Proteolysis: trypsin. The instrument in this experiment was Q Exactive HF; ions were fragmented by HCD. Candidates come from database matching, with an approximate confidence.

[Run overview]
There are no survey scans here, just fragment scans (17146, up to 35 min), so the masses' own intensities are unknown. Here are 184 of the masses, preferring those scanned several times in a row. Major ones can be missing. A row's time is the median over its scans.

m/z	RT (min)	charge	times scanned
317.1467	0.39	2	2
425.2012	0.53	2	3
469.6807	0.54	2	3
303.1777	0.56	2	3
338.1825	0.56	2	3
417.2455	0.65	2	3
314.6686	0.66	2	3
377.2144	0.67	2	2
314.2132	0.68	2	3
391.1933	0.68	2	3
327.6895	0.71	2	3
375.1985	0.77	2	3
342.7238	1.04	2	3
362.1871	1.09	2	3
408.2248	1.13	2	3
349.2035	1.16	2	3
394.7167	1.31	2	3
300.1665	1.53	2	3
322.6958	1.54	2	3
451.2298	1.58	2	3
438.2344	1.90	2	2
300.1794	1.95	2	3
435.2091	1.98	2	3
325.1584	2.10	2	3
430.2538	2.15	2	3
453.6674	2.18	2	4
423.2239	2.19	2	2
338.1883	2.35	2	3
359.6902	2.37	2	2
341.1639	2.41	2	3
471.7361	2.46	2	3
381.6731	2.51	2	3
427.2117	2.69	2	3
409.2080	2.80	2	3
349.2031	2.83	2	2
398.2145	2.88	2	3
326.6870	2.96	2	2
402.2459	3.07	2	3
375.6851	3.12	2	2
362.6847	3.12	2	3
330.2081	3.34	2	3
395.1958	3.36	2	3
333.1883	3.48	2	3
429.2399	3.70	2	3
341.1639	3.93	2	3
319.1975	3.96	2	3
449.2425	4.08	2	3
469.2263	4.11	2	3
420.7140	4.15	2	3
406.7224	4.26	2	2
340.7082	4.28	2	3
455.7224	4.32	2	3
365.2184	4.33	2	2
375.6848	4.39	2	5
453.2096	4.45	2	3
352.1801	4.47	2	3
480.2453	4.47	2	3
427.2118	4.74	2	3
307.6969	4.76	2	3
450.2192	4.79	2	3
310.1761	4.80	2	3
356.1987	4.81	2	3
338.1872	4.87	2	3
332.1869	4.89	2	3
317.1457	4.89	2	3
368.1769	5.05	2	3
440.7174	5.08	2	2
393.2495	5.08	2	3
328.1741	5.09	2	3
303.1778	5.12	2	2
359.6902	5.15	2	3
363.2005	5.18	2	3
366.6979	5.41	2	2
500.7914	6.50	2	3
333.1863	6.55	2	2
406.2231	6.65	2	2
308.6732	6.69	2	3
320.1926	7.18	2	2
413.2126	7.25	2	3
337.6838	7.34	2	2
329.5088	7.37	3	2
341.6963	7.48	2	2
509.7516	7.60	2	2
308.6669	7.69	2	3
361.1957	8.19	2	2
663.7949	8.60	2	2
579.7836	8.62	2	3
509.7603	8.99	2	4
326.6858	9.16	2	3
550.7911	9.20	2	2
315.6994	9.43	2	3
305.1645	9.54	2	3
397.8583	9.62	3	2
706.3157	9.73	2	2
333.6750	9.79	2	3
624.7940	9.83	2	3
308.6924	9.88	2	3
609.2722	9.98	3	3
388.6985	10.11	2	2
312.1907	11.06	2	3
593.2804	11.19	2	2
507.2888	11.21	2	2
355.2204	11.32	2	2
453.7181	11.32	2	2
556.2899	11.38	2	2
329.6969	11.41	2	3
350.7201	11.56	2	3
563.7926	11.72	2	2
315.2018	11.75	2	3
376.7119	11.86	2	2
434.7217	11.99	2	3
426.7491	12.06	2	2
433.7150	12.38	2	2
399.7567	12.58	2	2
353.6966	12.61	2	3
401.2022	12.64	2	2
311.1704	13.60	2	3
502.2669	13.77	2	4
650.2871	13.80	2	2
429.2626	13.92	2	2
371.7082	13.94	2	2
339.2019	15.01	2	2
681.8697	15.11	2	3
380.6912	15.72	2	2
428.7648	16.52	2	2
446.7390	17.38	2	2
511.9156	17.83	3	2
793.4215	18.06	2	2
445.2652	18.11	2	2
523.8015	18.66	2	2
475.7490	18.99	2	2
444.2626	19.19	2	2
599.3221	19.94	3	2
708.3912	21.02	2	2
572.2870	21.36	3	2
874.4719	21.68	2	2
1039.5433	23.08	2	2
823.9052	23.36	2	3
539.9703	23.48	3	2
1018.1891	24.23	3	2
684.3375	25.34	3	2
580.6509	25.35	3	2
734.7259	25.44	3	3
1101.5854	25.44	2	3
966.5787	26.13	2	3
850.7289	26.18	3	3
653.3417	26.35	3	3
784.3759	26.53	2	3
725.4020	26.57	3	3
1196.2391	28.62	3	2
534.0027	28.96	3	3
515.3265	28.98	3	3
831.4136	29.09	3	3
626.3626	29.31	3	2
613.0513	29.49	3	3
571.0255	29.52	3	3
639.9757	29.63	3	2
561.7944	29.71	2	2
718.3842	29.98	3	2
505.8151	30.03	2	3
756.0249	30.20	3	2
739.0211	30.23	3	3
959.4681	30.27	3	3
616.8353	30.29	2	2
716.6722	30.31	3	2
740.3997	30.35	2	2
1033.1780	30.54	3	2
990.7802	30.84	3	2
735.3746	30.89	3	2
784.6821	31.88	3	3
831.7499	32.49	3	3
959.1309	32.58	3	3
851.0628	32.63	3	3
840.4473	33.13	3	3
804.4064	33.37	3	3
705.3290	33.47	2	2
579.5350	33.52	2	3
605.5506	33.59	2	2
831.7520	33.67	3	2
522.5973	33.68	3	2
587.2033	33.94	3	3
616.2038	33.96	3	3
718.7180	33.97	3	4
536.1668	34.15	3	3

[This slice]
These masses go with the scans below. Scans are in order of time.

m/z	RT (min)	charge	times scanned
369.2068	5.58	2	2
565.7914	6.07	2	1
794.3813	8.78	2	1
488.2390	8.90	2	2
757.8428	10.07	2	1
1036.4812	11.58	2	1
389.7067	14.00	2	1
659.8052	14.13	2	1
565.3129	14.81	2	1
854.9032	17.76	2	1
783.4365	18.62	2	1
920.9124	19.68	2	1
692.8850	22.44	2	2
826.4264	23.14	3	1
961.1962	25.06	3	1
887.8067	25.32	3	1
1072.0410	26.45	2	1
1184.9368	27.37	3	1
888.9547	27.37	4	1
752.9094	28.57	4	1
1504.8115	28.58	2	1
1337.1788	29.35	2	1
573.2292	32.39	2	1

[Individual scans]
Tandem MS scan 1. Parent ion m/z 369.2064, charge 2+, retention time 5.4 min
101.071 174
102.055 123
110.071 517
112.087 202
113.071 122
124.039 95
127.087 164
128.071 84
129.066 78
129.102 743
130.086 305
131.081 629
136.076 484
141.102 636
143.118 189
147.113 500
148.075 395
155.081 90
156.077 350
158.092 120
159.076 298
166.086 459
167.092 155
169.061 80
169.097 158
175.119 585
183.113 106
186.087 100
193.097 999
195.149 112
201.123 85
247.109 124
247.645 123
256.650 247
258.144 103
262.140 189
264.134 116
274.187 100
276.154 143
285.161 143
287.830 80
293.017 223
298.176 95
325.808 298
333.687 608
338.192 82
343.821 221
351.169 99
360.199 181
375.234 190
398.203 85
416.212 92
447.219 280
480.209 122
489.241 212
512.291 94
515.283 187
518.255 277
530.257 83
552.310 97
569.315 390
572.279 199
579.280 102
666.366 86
Assigned peaks: 175.119 (y1+), 274.187 (y2+), 375.234 (y3+), 512.291 (y4+), 256.650 (y4++), 569.315 (y5+), 285.161 (y5++), 666.366 (y6+), 333.687 (y6++), 169.097 (b2+), 158.092 (y1-NH3+), 247.645 (y4-H2O++), 276.154 (y5-H2O++), 141.102 (a2+), 360.199 (precursor-H2O++), 110.071 (H immonium), 112.087 (R-NH3 immonium)
Best hit: APGHTVR - confident

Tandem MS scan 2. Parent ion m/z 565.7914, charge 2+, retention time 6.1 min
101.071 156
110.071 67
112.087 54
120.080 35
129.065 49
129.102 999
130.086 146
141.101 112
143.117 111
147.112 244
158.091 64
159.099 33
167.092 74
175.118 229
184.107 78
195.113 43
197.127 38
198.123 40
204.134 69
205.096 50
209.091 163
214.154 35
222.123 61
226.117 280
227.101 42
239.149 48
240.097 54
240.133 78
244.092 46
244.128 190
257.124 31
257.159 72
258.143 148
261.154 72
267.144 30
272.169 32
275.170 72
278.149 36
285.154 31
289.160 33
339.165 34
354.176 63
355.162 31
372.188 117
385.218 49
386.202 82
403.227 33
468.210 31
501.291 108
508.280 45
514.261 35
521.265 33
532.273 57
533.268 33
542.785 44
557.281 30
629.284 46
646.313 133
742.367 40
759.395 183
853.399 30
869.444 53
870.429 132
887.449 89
Assigned peaks: 147.112 (y1+), 275.170 (y2+), 403.227 (y3+), 532.273 (y4+), 646.313 (y5+), 759.395 (y6+), 887.449 (y7+), 508.280 (y8++), 244.128 (b2+), 372.188 (b3+), 129.102 (y1-H2O+), 130.086 (y1-NH3+), 257.159 (y2-H2O+), 258.143 (y2-NH3+), 385.218 (y3-H2O+), 386.202 (y3-NH3+), 514.261 (y4-H2O+), 629.284 (y5-NH3+), 742.367 (y6-NH3+), 869.444 (y7-H2O+), 870.429 (y7-NH3+), 226.117 (b2-H2O+), 227.101 (b2-NH3+), 354.176 (b3-H2O+), 355.162 (b3-NH3+), 557.281 (precursor-NH3++), 101.071 (Q immonium)
Best hit: DKQLNEQQK - confident

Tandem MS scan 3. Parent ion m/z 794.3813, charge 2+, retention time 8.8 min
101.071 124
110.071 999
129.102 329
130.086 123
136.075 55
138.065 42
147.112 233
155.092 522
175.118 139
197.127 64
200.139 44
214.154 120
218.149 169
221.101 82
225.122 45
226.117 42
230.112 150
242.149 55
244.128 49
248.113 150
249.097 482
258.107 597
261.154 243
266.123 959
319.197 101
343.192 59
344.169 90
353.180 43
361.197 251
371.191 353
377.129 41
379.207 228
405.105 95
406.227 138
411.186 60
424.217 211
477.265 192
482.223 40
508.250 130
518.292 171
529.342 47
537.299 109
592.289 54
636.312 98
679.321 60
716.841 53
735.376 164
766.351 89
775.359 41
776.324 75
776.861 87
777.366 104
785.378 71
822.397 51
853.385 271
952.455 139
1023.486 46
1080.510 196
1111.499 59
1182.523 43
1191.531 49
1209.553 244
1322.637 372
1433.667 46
Assigned peaks: 147.112 (y1+), 218.149 (y2+), 319.197 (y3+), 406.227 (y4+), 477.265 (y5+), 592.289 (y6+), 679.321 (y7+), 766.351 (y8+), 853.385 (y9+), 952.455 (y10+), 1023.486 (y11+), 1080.510 (y12+), 1209.553 (y13+), 1322.637 (y14+), 266.123 (b2+), 379.207 (b3+), 508.250 (b4+), 636.312 (b6+), 735.376 (b7+), 822.397 (b8+), 1111.499 (b11+), 1182.523 (b12+), 129.102 (y1-H2O+), 130.086 (y1-NH3+), 200.139 (y2-H2O+), 1191.531 (y13-H2O+), 1433.667 (y15-NH3+), 716.841 (y15-H2O++), 248.113 (b2-H2O+), 249.097 (b2-NH3+), 361.197 (b3-H2O+), 785.378 (precursor-H2O++), 214.154 (internal-QI-CO), 242.149 (internal-QI), 258.107 (internal-EGA), 353.180 (internal-QIE-H2O), 371.191 (internal-QIE), 377.129 (internal-SSSD), 101.071 (Q immonium), 110.071 (H immonium)
Best hit: HQIEGAVSSSDASTAK - confident

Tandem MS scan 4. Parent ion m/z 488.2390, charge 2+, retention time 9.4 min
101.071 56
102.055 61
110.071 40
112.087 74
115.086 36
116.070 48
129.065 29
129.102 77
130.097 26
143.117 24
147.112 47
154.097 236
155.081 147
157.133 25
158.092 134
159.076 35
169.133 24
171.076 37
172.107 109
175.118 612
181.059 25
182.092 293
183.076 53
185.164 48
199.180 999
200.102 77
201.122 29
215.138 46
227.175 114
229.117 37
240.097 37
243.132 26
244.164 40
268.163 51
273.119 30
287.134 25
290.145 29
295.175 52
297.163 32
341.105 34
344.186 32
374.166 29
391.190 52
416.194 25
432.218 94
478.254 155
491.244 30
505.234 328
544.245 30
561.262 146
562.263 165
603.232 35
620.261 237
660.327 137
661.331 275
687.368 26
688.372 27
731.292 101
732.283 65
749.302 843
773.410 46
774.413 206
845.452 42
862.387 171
Assigned peaks: 175.118 (y1+), 290.145 (y2+), 391.190 (y3+), 505.234 (y4+), 620.261 (y5+), 749.302 (y6+), 862.387 (y7+), 227.175 (b2+), 158.092 (y1-NH3+), 273.119 (y2-NH3+), 374.166 (y3-NH3+), 603.232 (y5-NH3+), 731.292 (y6-H2O+), 732.283 (y6-NH3+), 199.180 (a2+), 215.138 (internal-IE-CO), 243.132 (internal-IE), 102.055 (E immonium), 112.087 (R-NH3 immonium)
Best hit: LIEDNTDR - confident
Further peaks fit a co-eluting peptide: QAIVEQER (2+, m/z 486.76): 200.102 (b2+), 432.218 (y3+), 561.262 (y4+), 660.327 (y5+), 773.410 (y6+)

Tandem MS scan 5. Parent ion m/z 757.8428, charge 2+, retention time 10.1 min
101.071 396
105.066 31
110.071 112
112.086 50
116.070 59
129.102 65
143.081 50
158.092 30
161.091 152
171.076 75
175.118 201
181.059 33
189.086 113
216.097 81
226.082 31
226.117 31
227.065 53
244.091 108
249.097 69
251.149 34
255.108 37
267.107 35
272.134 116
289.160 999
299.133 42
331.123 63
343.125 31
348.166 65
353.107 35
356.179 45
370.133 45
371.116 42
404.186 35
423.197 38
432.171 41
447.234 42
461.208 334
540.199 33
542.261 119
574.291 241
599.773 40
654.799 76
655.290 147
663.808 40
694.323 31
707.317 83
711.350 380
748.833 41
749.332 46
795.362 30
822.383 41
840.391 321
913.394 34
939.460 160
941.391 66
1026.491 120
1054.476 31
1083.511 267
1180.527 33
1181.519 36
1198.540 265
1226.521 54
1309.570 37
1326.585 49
Assigned peaks: no ion series assigned
Best hit: not identified

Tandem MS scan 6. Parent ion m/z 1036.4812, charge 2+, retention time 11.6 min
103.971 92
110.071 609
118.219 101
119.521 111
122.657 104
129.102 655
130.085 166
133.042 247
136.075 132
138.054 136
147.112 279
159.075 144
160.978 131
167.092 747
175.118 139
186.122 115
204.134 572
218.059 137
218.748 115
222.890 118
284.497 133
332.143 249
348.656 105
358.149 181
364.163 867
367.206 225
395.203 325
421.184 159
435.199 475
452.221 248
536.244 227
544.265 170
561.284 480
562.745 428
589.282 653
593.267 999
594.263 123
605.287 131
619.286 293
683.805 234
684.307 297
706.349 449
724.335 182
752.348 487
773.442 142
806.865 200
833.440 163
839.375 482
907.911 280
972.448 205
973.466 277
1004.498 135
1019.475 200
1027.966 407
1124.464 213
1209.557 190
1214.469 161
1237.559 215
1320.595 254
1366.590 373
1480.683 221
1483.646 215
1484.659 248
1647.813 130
Assigned peaks: 147.112 (y1+), 204.134 (y2+), 364.163 (y3+), 435.199 (y4+), 536.244 (y5+), 593.267 (y6+), 706.349 (y7+), 907.911 (y16++), 159.075 (b2+), 395.203 (b4+), 589.282 (b5+), 752.348 (b6+), 839.375 (b7+), 562.745 (b10++), 1237.559 (b11+), 619.286 (b11++), 683.805 (b12++), 129.102 (y1-H2O+), 130.085 (y1-NH3+), 186.122 (y2-H2O+), 367.206 (a4+), 561.284 (a5+), 1027.966 (precursor-NH3++), 218.059 (internal-C[+57.0215]G), 332.143 (internal-HH[+57.0215]), 358.149 (internal-H[+57.0215]Y), 110.071 (H immonium), 133.042 (C(cam) immonium), 136.075 (Y immonium), 684.307 (b12++ M+1)
Best hit: TGVHH[+57.0215]YSGNNIELGTAC[+57.0215]GK - doubtful / TGVH[+57.0215]HYSGNNIELGTAC[+57.0215]GK - doubtful / [+57.0215]-TGVHHYSGNNIELGTAC[+57.0215]GK - doubtful
Positional isomers that this scan does not fully resolve.

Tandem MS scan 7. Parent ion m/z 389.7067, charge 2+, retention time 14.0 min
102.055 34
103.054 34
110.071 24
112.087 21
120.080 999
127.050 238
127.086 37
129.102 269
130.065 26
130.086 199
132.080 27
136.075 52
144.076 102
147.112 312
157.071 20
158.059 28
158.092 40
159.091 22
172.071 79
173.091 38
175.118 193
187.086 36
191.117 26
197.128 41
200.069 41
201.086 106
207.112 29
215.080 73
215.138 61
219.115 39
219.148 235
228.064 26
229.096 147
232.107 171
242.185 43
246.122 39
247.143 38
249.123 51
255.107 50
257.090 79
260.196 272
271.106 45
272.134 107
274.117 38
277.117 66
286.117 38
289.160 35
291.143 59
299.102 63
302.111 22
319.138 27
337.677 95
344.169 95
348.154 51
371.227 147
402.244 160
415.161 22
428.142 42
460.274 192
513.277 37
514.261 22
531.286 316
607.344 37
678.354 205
Assigned peaks: no ion series assigned
Best hit: none found

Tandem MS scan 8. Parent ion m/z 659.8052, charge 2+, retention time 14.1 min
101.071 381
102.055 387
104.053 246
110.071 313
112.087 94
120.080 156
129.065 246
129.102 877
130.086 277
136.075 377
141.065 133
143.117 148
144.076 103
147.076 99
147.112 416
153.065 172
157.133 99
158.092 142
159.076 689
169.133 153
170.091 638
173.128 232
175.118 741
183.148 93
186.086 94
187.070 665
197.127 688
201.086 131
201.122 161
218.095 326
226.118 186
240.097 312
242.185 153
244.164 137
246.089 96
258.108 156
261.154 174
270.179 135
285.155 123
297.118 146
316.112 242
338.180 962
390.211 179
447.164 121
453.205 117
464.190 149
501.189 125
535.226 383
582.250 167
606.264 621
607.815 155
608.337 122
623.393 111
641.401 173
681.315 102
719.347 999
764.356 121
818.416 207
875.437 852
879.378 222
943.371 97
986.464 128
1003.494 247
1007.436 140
Assigned peaks: 175.118 (y1+), 464.190 (y3+), 535.226 (y4+), 606.264 (y5+), 719.347 (y6+), 818.416 (y7+), 875.437 (y8+), 1003.494 (y9+), 187.070 (b2+), 316.112 (b3+), 501.189 (b5+), 158.092 (y1-NH3+), 447.164 (y3-NH3+), 986.464 (y9-NH3+), 582.250 (b6-H2O+), 159.076 (a2+), 270.179 (internal-GVL), 285.155 (internal-QGV), 101.071 (Q immonium), 102.055 (E immonium), 112.087 (R-NH3 immonium)
Best hit: DAEQGVLAAC[+57.0215]ER - confident

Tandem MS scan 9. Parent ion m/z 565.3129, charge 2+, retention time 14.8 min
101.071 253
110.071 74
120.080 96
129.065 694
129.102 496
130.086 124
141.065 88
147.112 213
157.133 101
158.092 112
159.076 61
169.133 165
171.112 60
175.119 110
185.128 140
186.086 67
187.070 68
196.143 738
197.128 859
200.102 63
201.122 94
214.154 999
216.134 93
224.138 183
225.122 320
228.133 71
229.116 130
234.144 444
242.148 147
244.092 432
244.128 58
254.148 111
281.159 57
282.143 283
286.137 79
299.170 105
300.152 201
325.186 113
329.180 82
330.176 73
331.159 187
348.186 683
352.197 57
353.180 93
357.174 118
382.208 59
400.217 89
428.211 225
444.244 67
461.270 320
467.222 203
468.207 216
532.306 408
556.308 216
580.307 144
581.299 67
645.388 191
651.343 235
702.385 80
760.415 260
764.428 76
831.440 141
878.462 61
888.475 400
Assigned peaks: 147.112 (y1+), 234.144 (y2+), 348.186 (y3+), 461.270 (y4+), 532.306 (y5+), 645.388 (y6+), 760.415 (y7+), 888.475 (y9+), 242.148 (b2+), 299.170 (b3+), 129.102 (y1-H2O+), 130.086 (y1-NH3+), 216.134 (y2-H2O+), 330.176 (y3-H2O+), 331.159 (y3-NH3+), 444.244 (y4-NH3+), 224.138 (b2-H2O+), 225.122 (b2-NH3+), 281.159 (b3-H2O+), 282.143 (b3-NH3+), 352.197 (b4-H2O+), 353.180 (b4-NH3+), 467.222 (b5-H2O+), 468.207 (b5-NH3+), 580.307 (b6-H2O+), 651.343 (b7-H2O+), 764.428 (b8-H2O+), 878.462 (b9-H2O+), 101.071 (a1+), 214.154 (a2+), 556.308 (precursor-H2O++), 129.065 (internal-GA), 157.133 (internal-LA-CO), 159.076 (internal-AD-CO), 171.112 (internal-IG), 185.128 (internal-LA), 187.070 (internal-AD), 201.122 (internal-DL-CO), 228.133 (internal-IN), 229.116 (internal-DL), 244.092 (internal-GAD), 300.152 (internal-ADL), 357.174 (internal-IGAD)
Best hit: QIGADLAINSK - confident

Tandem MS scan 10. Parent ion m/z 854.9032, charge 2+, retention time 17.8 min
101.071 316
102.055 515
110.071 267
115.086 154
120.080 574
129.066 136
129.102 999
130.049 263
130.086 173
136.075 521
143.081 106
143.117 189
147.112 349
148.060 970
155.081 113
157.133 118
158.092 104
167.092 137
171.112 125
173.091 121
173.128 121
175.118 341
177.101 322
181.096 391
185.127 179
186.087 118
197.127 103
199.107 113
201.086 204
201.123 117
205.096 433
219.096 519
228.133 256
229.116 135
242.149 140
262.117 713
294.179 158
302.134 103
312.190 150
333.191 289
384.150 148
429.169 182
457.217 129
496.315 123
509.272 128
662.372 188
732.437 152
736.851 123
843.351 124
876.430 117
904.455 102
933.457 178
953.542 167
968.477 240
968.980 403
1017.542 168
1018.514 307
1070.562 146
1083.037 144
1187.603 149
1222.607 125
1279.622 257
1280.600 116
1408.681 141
Assigned peaks: 147.112 (y1+), 662.372 (y6+), 1222.607 (y11+), 1279.622 (y12+), 302.134 (b3+), 129.102 (y1-H2O+), 130.086 (y1-NH3+), 101.071 (Q immonium), 102.055 (E immonium)
Best hit: SDVQGSC[+57.0215]EAISDSLLK - fairly confident

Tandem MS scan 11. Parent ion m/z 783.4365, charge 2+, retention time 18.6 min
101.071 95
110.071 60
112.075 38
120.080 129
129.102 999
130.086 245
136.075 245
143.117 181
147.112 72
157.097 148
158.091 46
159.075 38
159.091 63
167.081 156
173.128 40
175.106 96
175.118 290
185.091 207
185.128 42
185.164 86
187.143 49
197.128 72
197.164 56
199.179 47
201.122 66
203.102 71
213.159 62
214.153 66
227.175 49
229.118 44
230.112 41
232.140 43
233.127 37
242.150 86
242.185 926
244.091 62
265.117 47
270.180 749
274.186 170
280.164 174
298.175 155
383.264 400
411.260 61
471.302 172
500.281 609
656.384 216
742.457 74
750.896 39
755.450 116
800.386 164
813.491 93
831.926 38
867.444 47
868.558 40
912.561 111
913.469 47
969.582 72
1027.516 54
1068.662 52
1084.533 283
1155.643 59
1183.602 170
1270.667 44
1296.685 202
Assigned peaks: 175.118 (y1+), 274.186 (y2+), 500.281 (y4+), 800.386 (y7+), 913.469 (y8+), 1027.516 (y9+), 1084.533 (y10+), 1183.602 (y11+), 1296.685 (y12+), 157.097 (b1+), 270.180 (b2+), 383.264 (b3+), 158.091 (y1-NH3+), 129.102 (a1+), 242.185 (a2+), 185.164 (internal-LV-CO), 199.179 (internal-IL-CO), 201.122 (internal-EV-CO), 213.159 (internal-LV), 227.175 (internal-IL), 229.118 (internal-EV), 244.091 (internal-QD), 101.071 (Q immonium)
Best hit: [+57.0215]-VILVGNLGQDPEVR - fairly confident

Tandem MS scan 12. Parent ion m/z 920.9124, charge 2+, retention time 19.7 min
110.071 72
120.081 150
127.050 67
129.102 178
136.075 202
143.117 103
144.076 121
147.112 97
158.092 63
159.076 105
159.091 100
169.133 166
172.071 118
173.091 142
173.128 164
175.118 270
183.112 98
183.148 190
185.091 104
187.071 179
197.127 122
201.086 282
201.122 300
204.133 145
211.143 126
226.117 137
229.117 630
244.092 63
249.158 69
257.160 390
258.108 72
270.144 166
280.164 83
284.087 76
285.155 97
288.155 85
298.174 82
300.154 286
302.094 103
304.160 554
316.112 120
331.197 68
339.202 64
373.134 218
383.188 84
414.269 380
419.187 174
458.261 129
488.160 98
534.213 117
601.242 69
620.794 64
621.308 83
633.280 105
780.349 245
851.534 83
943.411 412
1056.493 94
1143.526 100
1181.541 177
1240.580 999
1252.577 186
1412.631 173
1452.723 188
Assigned peaks: 175.118 (y1+), 304.160 (y2+), 1240.580 (y11+), 620.794 (y11++), 187.071 (b2+), 316.112 (b3+), 373.134 (b4+), 488.160 (b5+), 601.242 (b6+), 158.092 (y1-NH3+), 159.076 (a2+), 226.117 (internal-APG), 258.108 (internal-AEG), 339.202 (internal-LQP)
Best hit: DAEGDLQPPC[+57.0215]APGTQER - tentative

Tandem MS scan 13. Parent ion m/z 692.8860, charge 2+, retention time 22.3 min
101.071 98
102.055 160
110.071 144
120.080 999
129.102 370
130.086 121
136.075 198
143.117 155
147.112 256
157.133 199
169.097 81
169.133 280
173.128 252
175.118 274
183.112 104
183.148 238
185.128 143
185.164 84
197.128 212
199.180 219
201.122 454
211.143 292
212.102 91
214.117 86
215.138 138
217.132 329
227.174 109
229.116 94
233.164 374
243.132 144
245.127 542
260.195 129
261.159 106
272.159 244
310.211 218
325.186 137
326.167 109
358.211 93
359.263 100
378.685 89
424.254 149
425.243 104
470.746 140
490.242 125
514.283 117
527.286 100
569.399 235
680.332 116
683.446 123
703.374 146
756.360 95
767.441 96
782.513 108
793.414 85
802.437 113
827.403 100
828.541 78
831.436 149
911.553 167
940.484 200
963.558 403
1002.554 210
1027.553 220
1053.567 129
Assigned peaks: 175.118 (y1+), 490.242 (y4+), 831.436 (y7+), 1027.553 (y9+), 514.283 (y9++), 245.127 (b2+), 358.211 (b3+), 767.441 (y7-CH4SO+), 963.558 (y9-CH4SO+), 217.132 (a2+), 310.211 (internal-LPV), 326.167 (internal-PVE), 102.055 (E immonium), 120.080 (F immonium)
Best hit: FPLPVEVIPM[+15.9949]AR - fairly confident
Further peaks fit a co-eluting peptide: LFKDHDLALLEVNPLVIK (3+, m/z 693.07): 147.112 (y1+), 260.195 (y2+), 261.159 (b2+), 359.263 (y3+), 569.399 (y5+), 683.446 (y6+), 756.360 (b6+), 782.513 (y7+), 911.553 (y8+), 940.484 (b8+), 1053.567 (b9+)

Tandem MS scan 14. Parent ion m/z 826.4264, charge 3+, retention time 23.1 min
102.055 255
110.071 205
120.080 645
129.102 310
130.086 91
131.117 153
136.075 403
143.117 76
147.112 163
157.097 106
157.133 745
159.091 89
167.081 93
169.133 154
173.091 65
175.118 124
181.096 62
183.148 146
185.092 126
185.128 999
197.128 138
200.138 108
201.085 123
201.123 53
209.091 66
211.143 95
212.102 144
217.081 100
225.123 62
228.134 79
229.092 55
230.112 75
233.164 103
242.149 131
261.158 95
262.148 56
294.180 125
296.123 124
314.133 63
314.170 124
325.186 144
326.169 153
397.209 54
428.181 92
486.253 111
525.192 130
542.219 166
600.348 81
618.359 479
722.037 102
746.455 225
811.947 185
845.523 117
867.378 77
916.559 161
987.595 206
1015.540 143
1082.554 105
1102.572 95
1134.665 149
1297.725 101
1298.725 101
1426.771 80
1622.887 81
Assigned peaks: 147.112 (y1+), 294.180 (y2+), 261.158 (y4++), 618.359 (y5+), 746.455 (y6+), 845.523 (y7+), 916.559 (y8+), 987.595 (y9+), 1134.665 (y10+), 1297.725 (y11+), 1426.771 (y12+), 1622.887 (y14+), 811.947 (y14++), 1082.554 (y19++), 722.037 (y19+++), 185.128 (b2+), 314.170 (b3+), 129.102 (y1-H2O+), 130.086 (y1-NH3+), 157.133 (a2+), 157.097 (internal-PS-CO), 167.081 (internal-PS-H2O), 169.133 (internal-PV-CO), 173.091 (internal-AE-CO), 185.092 (internal-PS), 197.128 (internal-PV), 200.138 (internal-NL-CO), 201.085 (internal-AE), 212.102 (internal-NP), 217.081 (internal-SE), 228.134 (internal-NL), 229.092 (internal-NN), 242.149 (internal-AAV), 296.123 (internal-EPS-H2O), 314.133 (internal-EPS), 325.186 (internal-PNL), 326.169 (internal-PVE), 542.219 (internal-PSENN), 102.055 (E immonium), 120.080 (F immonium), 136.075 (Y immonium), 1298.725 (y11+ M+1)
Best hit: LAEPSENNPVEYFAAVKPNLFK - confident

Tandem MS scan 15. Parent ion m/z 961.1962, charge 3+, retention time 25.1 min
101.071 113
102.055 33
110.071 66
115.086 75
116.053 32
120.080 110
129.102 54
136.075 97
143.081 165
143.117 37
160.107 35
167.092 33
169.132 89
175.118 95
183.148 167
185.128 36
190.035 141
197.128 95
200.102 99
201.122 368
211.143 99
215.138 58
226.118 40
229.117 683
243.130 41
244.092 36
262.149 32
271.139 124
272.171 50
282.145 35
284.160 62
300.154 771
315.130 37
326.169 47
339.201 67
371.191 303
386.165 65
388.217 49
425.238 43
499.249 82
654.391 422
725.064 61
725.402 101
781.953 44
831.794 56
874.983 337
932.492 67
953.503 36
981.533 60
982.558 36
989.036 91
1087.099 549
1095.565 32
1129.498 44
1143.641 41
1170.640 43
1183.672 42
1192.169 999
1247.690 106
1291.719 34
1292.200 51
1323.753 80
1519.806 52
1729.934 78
Assigned peaks: 175.118 (y1+), 272.171 (y2+), 654.391 (y6+), 953.503 (y9+), 781.953 (y15++), 874.983 (y17++), 932.492 (y18++), 989.036 (y19++), 1087.099 (y21++), 1143.641 (y22++), 1192.169 (y23++), 1291.719 (y25++), 229.117 (b2+), 300.154 (b3+), 371.191 (b4+), 499.249 (b5+), 1247.690 (y24-NH3++), 282.145 (b3-H2O+), 201.122 (a2+), 115.086 (internal-AA-CO), 143.081 (internal-AA), 169.132 (internal-PV-CO), 183.148 (internal-PI-CO), 185.128 (internal-LA), 197.128 (internal-PV), 200.102 (internal-AQ), 211.143 (internal-PI), 215.138 (internal-LT), 226.118 (internal-QP), 271.139 (internal-AAQ), 339.201 (internal-QPI), 425.238 (internal-PVLD), 101.071 (Q immonium), 102.055 (E immonium)
Best hit: DLAAQPIPVLDGELVGALRPSDAPLTPR - confident

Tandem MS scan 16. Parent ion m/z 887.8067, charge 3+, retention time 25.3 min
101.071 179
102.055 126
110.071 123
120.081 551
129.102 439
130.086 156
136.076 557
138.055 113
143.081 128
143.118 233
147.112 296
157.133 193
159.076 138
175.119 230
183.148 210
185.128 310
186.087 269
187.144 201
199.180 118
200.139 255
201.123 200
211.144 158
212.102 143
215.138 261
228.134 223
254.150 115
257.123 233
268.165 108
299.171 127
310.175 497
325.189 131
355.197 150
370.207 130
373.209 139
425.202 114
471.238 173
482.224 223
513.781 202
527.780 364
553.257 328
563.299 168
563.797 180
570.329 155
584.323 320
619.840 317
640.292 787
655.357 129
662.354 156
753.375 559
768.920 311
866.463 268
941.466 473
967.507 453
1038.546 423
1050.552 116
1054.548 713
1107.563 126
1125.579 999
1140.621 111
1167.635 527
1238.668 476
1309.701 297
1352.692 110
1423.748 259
Assigned peaks: 147.112 (y1+), 310.175 (y2+), 425.202 (y3+), 482.224 (y4+), 553.257 (y5+), 640.292 (y6+), 753.375 (y7+), 866.463 (y8+), 967.507 (y9+), 1038.546 (y10+), 1125.579 (y11+), 1352.692 (y13+), 185.128 (b2+), 941.466 (b8+), 471.238 (b8++), 1054.548 (b9+), 527.780 (b9++), 1167.635 (b10+), 584.323 (b10++), 1238.668 (b11+), 619.840 (b11++), 1309.701 (b12+), 655.357 (b12++), 1423.748 (b13+), 768.920 (b14++), 129.102 (y1-H2O+), 130.086 (y1-NH3+), 1107.563 (y11-H2O+), 157.133 (a2+), 143.081 (internal-AA), 159.076 (internal-SA), 186.087 (internal-AN), 187.144 (internal-TL-CO), 200.139 (internal-NL-CO), 201.123 (internal-LS), 215.138 (internal-TL), 228.134 (internal-NL), 257.123 (internal-AAN), 299.171 (internal-ANL), 370.207 (internal-LAAN), 373.209 (internal-LSAT), 101.071 (Q immonium), 102.055 (E immonium), 136.076 (Y immonium)
Best hit: LAEQLRDDLLAANLSATLISAGDYK - confident

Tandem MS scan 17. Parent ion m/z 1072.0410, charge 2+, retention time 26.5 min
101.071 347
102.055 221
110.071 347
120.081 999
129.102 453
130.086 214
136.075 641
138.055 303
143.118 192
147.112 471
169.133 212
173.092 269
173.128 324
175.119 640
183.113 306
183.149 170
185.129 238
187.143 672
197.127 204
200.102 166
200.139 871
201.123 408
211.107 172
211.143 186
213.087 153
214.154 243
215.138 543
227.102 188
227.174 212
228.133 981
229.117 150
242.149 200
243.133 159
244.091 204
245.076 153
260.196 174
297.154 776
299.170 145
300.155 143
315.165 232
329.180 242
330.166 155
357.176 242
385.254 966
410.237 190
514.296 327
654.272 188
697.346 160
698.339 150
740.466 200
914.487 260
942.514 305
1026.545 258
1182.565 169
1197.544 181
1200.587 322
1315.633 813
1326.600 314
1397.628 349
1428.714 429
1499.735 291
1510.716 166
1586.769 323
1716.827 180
Assigned peaks: 175.119 (y1+), 385.254 (y3+), 514.296 (y4+), 740.466 (y6+), 942.514 (y8+), 1315.633 (y11+), 1428.714 (y12+), 228.133 (b2+), 315.165 (b3+), 211.107 (b2-NH3+), 297.154 (b3-H2O+), 410.237 (b4-H2O+), 697.346 (b7-H2O+), 698.339 (b7-NH3+), 200.139 (a2+), 300.155 (internal-AID), 330.166 (internal-SLE), 102.055 (E immonium)
Best hit: NLSLESAIDEESDLLEPLR - confident

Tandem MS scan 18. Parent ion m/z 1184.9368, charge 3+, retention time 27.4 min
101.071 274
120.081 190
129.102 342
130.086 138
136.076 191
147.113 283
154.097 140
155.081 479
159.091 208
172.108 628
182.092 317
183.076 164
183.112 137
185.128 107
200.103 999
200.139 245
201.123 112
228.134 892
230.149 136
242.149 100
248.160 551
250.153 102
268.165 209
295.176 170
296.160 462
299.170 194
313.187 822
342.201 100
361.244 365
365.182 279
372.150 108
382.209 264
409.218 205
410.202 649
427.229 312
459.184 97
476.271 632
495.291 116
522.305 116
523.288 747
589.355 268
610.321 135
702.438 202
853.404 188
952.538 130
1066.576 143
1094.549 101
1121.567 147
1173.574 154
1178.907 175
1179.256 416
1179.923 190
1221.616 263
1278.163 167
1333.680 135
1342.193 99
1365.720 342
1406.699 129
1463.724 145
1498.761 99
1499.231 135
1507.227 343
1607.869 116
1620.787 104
Assigned peaks: 147.113 (y1+), 248.160 (y2+), 361.244 (y3+), 476.271 (y4+), 589.355 (y5+), 295.176 (y5++), 702.438 (y6+), 952.538 (y8+), 1066.576 (y9+), 1365.720 (y12+), 1607.869 (y14+), 1121.567 (y19++), 1221.616 (y21++), 1278.163 (y22++), 1342.193 (y23++), 1406.699 (y24++), 1463.724 (y25++), 1507.227 (y26++), 1620.787 (y28++), 200.103 (b2+), 313.187 (b3+), 427.229 (b4+), 1094.549 (b19++), 129.102 (y1-H2O+), 130.086 (y1-NH3+), 230.149 (y2-H2O+), 1333.680 (y23-NH3++), 182.092 (b2-H2O+), 183.076 (b2-NH3+), 296.160 (b3-NH3+), 409.218 (b4-H2O+), 410.202 (b4-NH3+), 522.305 (b5-H2O+), 523.288 (b5-NH3+), 610.321 (b6-NH3+), 853.404 (b8-NH3+), 101.071 (a1+), 172.108 (a2+), 1179.256 (precursor-NH3+++), 183.112 (internal-LS-H2O), 185.128 (internal-AL), 200.139 (internal-LN-CO), 201.123 (internal-LS), 228.134 (internal-LN), 242.149 (internal-QL), 299.170 (internal-ALN), 342.201 (internal-LID), 372.150 (internal-NEQ), 459.184 (internal-SNEQ), 120.081 (F immonium), 136.076 (Y immonium), 159.091 (W immonium)
Best hit: QALNLSNEQLAETFAEWNKGELNSYLIDITK - fairly confident

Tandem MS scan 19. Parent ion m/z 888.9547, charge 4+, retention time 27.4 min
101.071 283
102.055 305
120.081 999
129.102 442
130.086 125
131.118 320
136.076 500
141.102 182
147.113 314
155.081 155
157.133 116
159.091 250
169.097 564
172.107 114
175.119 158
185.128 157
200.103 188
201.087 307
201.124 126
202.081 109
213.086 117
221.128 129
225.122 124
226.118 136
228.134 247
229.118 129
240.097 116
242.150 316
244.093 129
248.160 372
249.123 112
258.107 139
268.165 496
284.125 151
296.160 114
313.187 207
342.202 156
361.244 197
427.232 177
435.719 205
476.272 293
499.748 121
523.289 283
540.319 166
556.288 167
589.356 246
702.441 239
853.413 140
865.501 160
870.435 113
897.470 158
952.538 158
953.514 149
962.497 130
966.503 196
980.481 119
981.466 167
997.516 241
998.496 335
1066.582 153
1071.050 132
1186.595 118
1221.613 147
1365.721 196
Same neutral mass as scan 18, in a different charge state and at about the same time. Recurring here: scan 18's y3+, y4+, y5+, y6+, y8+, y9+, y12+ and y21++.
Assigned peaks: 147.113 (y1+), 248.160 (y2+), 361.244 (y3+), 476.272 (y4+), 589.356 (y5+), 702.441 (y6+), 865.501 (y7+), 952.538 (y8+), 1066.582 (y9+), 1365.721 (y12+), 897.470 (y15++), 997.516 (y17++), 1071.050 (y18++), 1221.613 (y21++), 200.103 (b2+), 313.187 (b3+), 427.232 (b4+), 540.319 (b5+), 870.435 (b8+), 998.496 (b9+), 129.102 (y1-H2O+), 130.086 (y1-NH3+), 296.160 (b3-NH3+), 523.289 (b5-NH3+), 853.413 (b8-NH3+), 980.481 (b9-H2O+), 981.466 (b9-NH3+), 101.071 (a1+), 172.107 (a2+), 157.133 (internal-AL-CO), 185.128 (internal-AL), 201.087 (internal-AE), 201.124 (internal-LS), 202.081 (internal-SN), 221.128 (internal-TF-CO), 228.134 (internal-LN), 229.118 (internal-ID), 240.097 (internal-EQ-H2O), 242.150 (internal-QL), 244.093 (internal-NE), 249.123 (internal-TF), 258.107 (internal-EQ), 342.202 (internal-LID), 102.055 (E immonium), 120.081 (F immonium), 136.076 (Y immonium), 159.091 (W immonium)
Best hit: QALNLSNEQLAETFAEWNKGELNSYLIDITK - fairly confident

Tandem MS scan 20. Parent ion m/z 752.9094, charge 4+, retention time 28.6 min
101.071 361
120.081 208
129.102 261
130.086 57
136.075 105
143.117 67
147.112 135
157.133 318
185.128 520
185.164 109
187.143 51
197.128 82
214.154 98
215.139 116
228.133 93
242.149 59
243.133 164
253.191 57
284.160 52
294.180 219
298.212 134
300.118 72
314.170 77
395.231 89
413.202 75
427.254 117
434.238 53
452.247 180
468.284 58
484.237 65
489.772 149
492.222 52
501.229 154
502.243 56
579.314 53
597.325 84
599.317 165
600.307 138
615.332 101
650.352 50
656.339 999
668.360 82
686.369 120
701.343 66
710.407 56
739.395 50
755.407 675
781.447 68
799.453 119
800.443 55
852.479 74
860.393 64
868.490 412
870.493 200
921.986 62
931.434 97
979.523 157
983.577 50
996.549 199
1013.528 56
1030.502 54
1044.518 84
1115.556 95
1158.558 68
Assigned peaks: 147.112 (y1+), 294.180 (y2+), 395.231 (y3+), 452.247 (y4+), 599.317 (y5+), 656.339 (y6+), 755.407 (y7+), 868.490 (y8+), 996.549 (y9+), 1013.528 (y19++), 185.128 (b2+), 298.212 (b3+), 427.254 (b4+), 615.332 (b6+), 799.453 (b8+), 870.493 (b9+), 983.577 (b10+), 921.986 (b18++), 129.102 (y1-H2O+), 130.086 (y1-NH3+), 434.238 (y4-H2O+), 979.523 (y9-NH3+), 489.772 (y9-H2O++), 597.325 (b6-H2O+), 710.407 (b7-H2O+), 781.447 (b8-H2O+), 852.479 (b9-H2O+), 157.133 (a2+), 187.143 (internal-TL-CO), 197.128 (internal-TL-H2O), 214.154 (internal-QL-CO), 215.139 (internal-TL), 228.133 (internal-VQ), 242.149 (internal-QL), 243.133 (internal-LE), 314.170 (internal-ALE), 101.071 (Q immonium), 120.081 (F immonium)
Best hit: LALESTLAAITESLKEGDAVQLVGFGTFK - confident

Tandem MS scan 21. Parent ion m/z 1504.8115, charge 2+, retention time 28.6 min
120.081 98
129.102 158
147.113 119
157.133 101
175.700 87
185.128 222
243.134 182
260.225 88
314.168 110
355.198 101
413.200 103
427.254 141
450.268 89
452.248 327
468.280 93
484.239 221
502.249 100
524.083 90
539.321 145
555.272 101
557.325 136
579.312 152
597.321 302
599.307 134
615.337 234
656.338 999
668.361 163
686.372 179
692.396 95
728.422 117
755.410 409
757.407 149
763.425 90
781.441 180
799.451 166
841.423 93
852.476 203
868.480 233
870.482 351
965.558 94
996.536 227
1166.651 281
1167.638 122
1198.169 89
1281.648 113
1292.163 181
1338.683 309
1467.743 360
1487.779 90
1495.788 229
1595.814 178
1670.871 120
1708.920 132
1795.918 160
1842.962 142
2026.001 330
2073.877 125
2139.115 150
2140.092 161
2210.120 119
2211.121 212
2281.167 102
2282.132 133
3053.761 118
The same neutral mass as scan 20, at another charge and at about the same time. Shared peaks include scan 20's b9+, y1+, y4+, y5+, y6+, y7+, y8+ and y9+.
Assigned peaks: 147.113 (y1+), 452.248 (y4+), 599.307 (y5+), 656.338 (y6+), 755.410 (y7+), 868.480 (y8+), 996.536 (y9+), 1166.651 (y11+), 1338.683 (y13+), 1467.743 (y14+), 1595.814 (y15+), 1708.920 (y16+), 2139.115 (y20+), 2281.167 (y22+), 185.128 (b2+), 427.254 (b4+), 615.337 (b6+), 728.422 (b7+), 799.451 (b8+), 870.482 (b9+), 1842.962 (b18+), 129.102 (y1-H2O+), 597.321 (b6-H2O+), 781.441 (b8-H2O+), 852.476 (b9-H2O+), 965.558 (b10-H2O+), 157.133 (a2+), 1495.788 (precursor-H2O++), 243.134 (internal-LE), 314.168 (internal-ALE), 120.081 (F immonium)
Best hit: LALESTLAAITESLKEGDAVQLVGFGTFK - confident

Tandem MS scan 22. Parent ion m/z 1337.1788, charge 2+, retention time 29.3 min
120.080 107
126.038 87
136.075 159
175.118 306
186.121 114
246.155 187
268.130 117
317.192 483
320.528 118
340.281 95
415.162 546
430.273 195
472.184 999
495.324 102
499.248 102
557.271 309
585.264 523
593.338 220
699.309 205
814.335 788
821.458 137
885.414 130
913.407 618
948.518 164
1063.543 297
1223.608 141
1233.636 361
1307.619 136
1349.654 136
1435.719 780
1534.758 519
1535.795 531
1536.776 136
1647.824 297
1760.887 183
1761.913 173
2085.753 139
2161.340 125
Assigned peaks: 175.118 (y1+), 246.155 (y2+), 317.192 (y3+), 430.273 (y4+), 593.338 (y5+), 948.518 (y8+), 1063.543 (y9+), 1233.636 (y11+), 1435.719 (y13+), 1534.758 (y14+), 268.130 (b3+), 415.162 (b4+), 472.184 (b5+), 585.264 (b6+), 699.309 (b7+), 814.335 (b8+), 913.407 (b9+), 1223.608 (y23-NH3++), 557.271 (a6+), 885.414 (a9+), 136.075 (Y immonium)
Best hit: LN[-17.0265]GM[+15.9949]GLNDVLIVSDAVDQNLYLAAR - tentative / LNGM[+15.9949]GLN[-17.0265]DVLIVSDAVDQNLYLAAR - doubtful
Positional isomers that this scan does not fully resolve.

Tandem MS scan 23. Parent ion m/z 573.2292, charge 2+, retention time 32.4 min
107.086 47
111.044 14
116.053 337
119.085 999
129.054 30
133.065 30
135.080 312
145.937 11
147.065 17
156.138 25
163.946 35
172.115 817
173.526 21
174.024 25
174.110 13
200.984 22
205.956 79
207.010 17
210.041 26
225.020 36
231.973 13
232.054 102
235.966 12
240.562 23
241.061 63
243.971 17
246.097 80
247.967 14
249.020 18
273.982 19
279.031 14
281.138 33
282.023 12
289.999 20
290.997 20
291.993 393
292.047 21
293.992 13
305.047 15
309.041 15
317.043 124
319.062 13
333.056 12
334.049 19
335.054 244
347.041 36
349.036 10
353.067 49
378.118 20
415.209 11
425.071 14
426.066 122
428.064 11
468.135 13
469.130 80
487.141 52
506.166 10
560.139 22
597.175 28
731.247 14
Assigned peaks: no ion series assigned
Best hit: none found

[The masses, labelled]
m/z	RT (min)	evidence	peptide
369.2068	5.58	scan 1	APGHTVR
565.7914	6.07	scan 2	DKQLNEQQK
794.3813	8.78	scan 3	HQIEGAVSSSDASTAK
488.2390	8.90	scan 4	LIEDNTDR
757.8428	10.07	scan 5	not assigned
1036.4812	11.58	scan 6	TGVHH[+57.0215]YSGNNIELGTAC[+57.0215]GK (only a guess)
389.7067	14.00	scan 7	not assigned
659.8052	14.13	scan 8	DAEQGVLAAC[+57.0215]ER
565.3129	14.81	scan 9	QIGADLAINSK
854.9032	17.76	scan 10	SDVQGSC[+57.0215]EAISDSLLK
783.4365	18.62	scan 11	[+57.0215]-VILVGNLGQDPEVR
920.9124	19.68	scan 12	DAEGDLQPPC[+57.0215]APGTQER (uncertain)
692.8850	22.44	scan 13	FPLPVEVIPM[+15.9949]AR
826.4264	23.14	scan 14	LAEPSENNPVEYFAAVKPNLFK
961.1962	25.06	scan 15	DLAAQPIPVLDGELVGALRPSDAPLTPR
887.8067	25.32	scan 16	LAEQLRDDLLAANLSATLISAGDYK
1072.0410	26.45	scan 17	NLSLESAIDEESDLLEPLR
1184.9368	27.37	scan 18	QALNLSNEQLAETFAEWNKGELNSYLIDITK
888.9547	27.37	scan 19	QALNLSNEQLAETFAEWNKGELNSYLIDITK
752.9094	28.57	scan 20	LALESTLAAITESLKEGDAVQLVGFGTFK
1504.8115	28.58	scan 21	LALESTLAAITESLKEGDAVQLVGFGTFK
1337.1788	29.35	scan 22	LN[-17.0265]GM[+15.9949]GLNDVLIVSDAVDQNLYLAAR (uncertain)
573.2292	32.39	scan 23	not assigned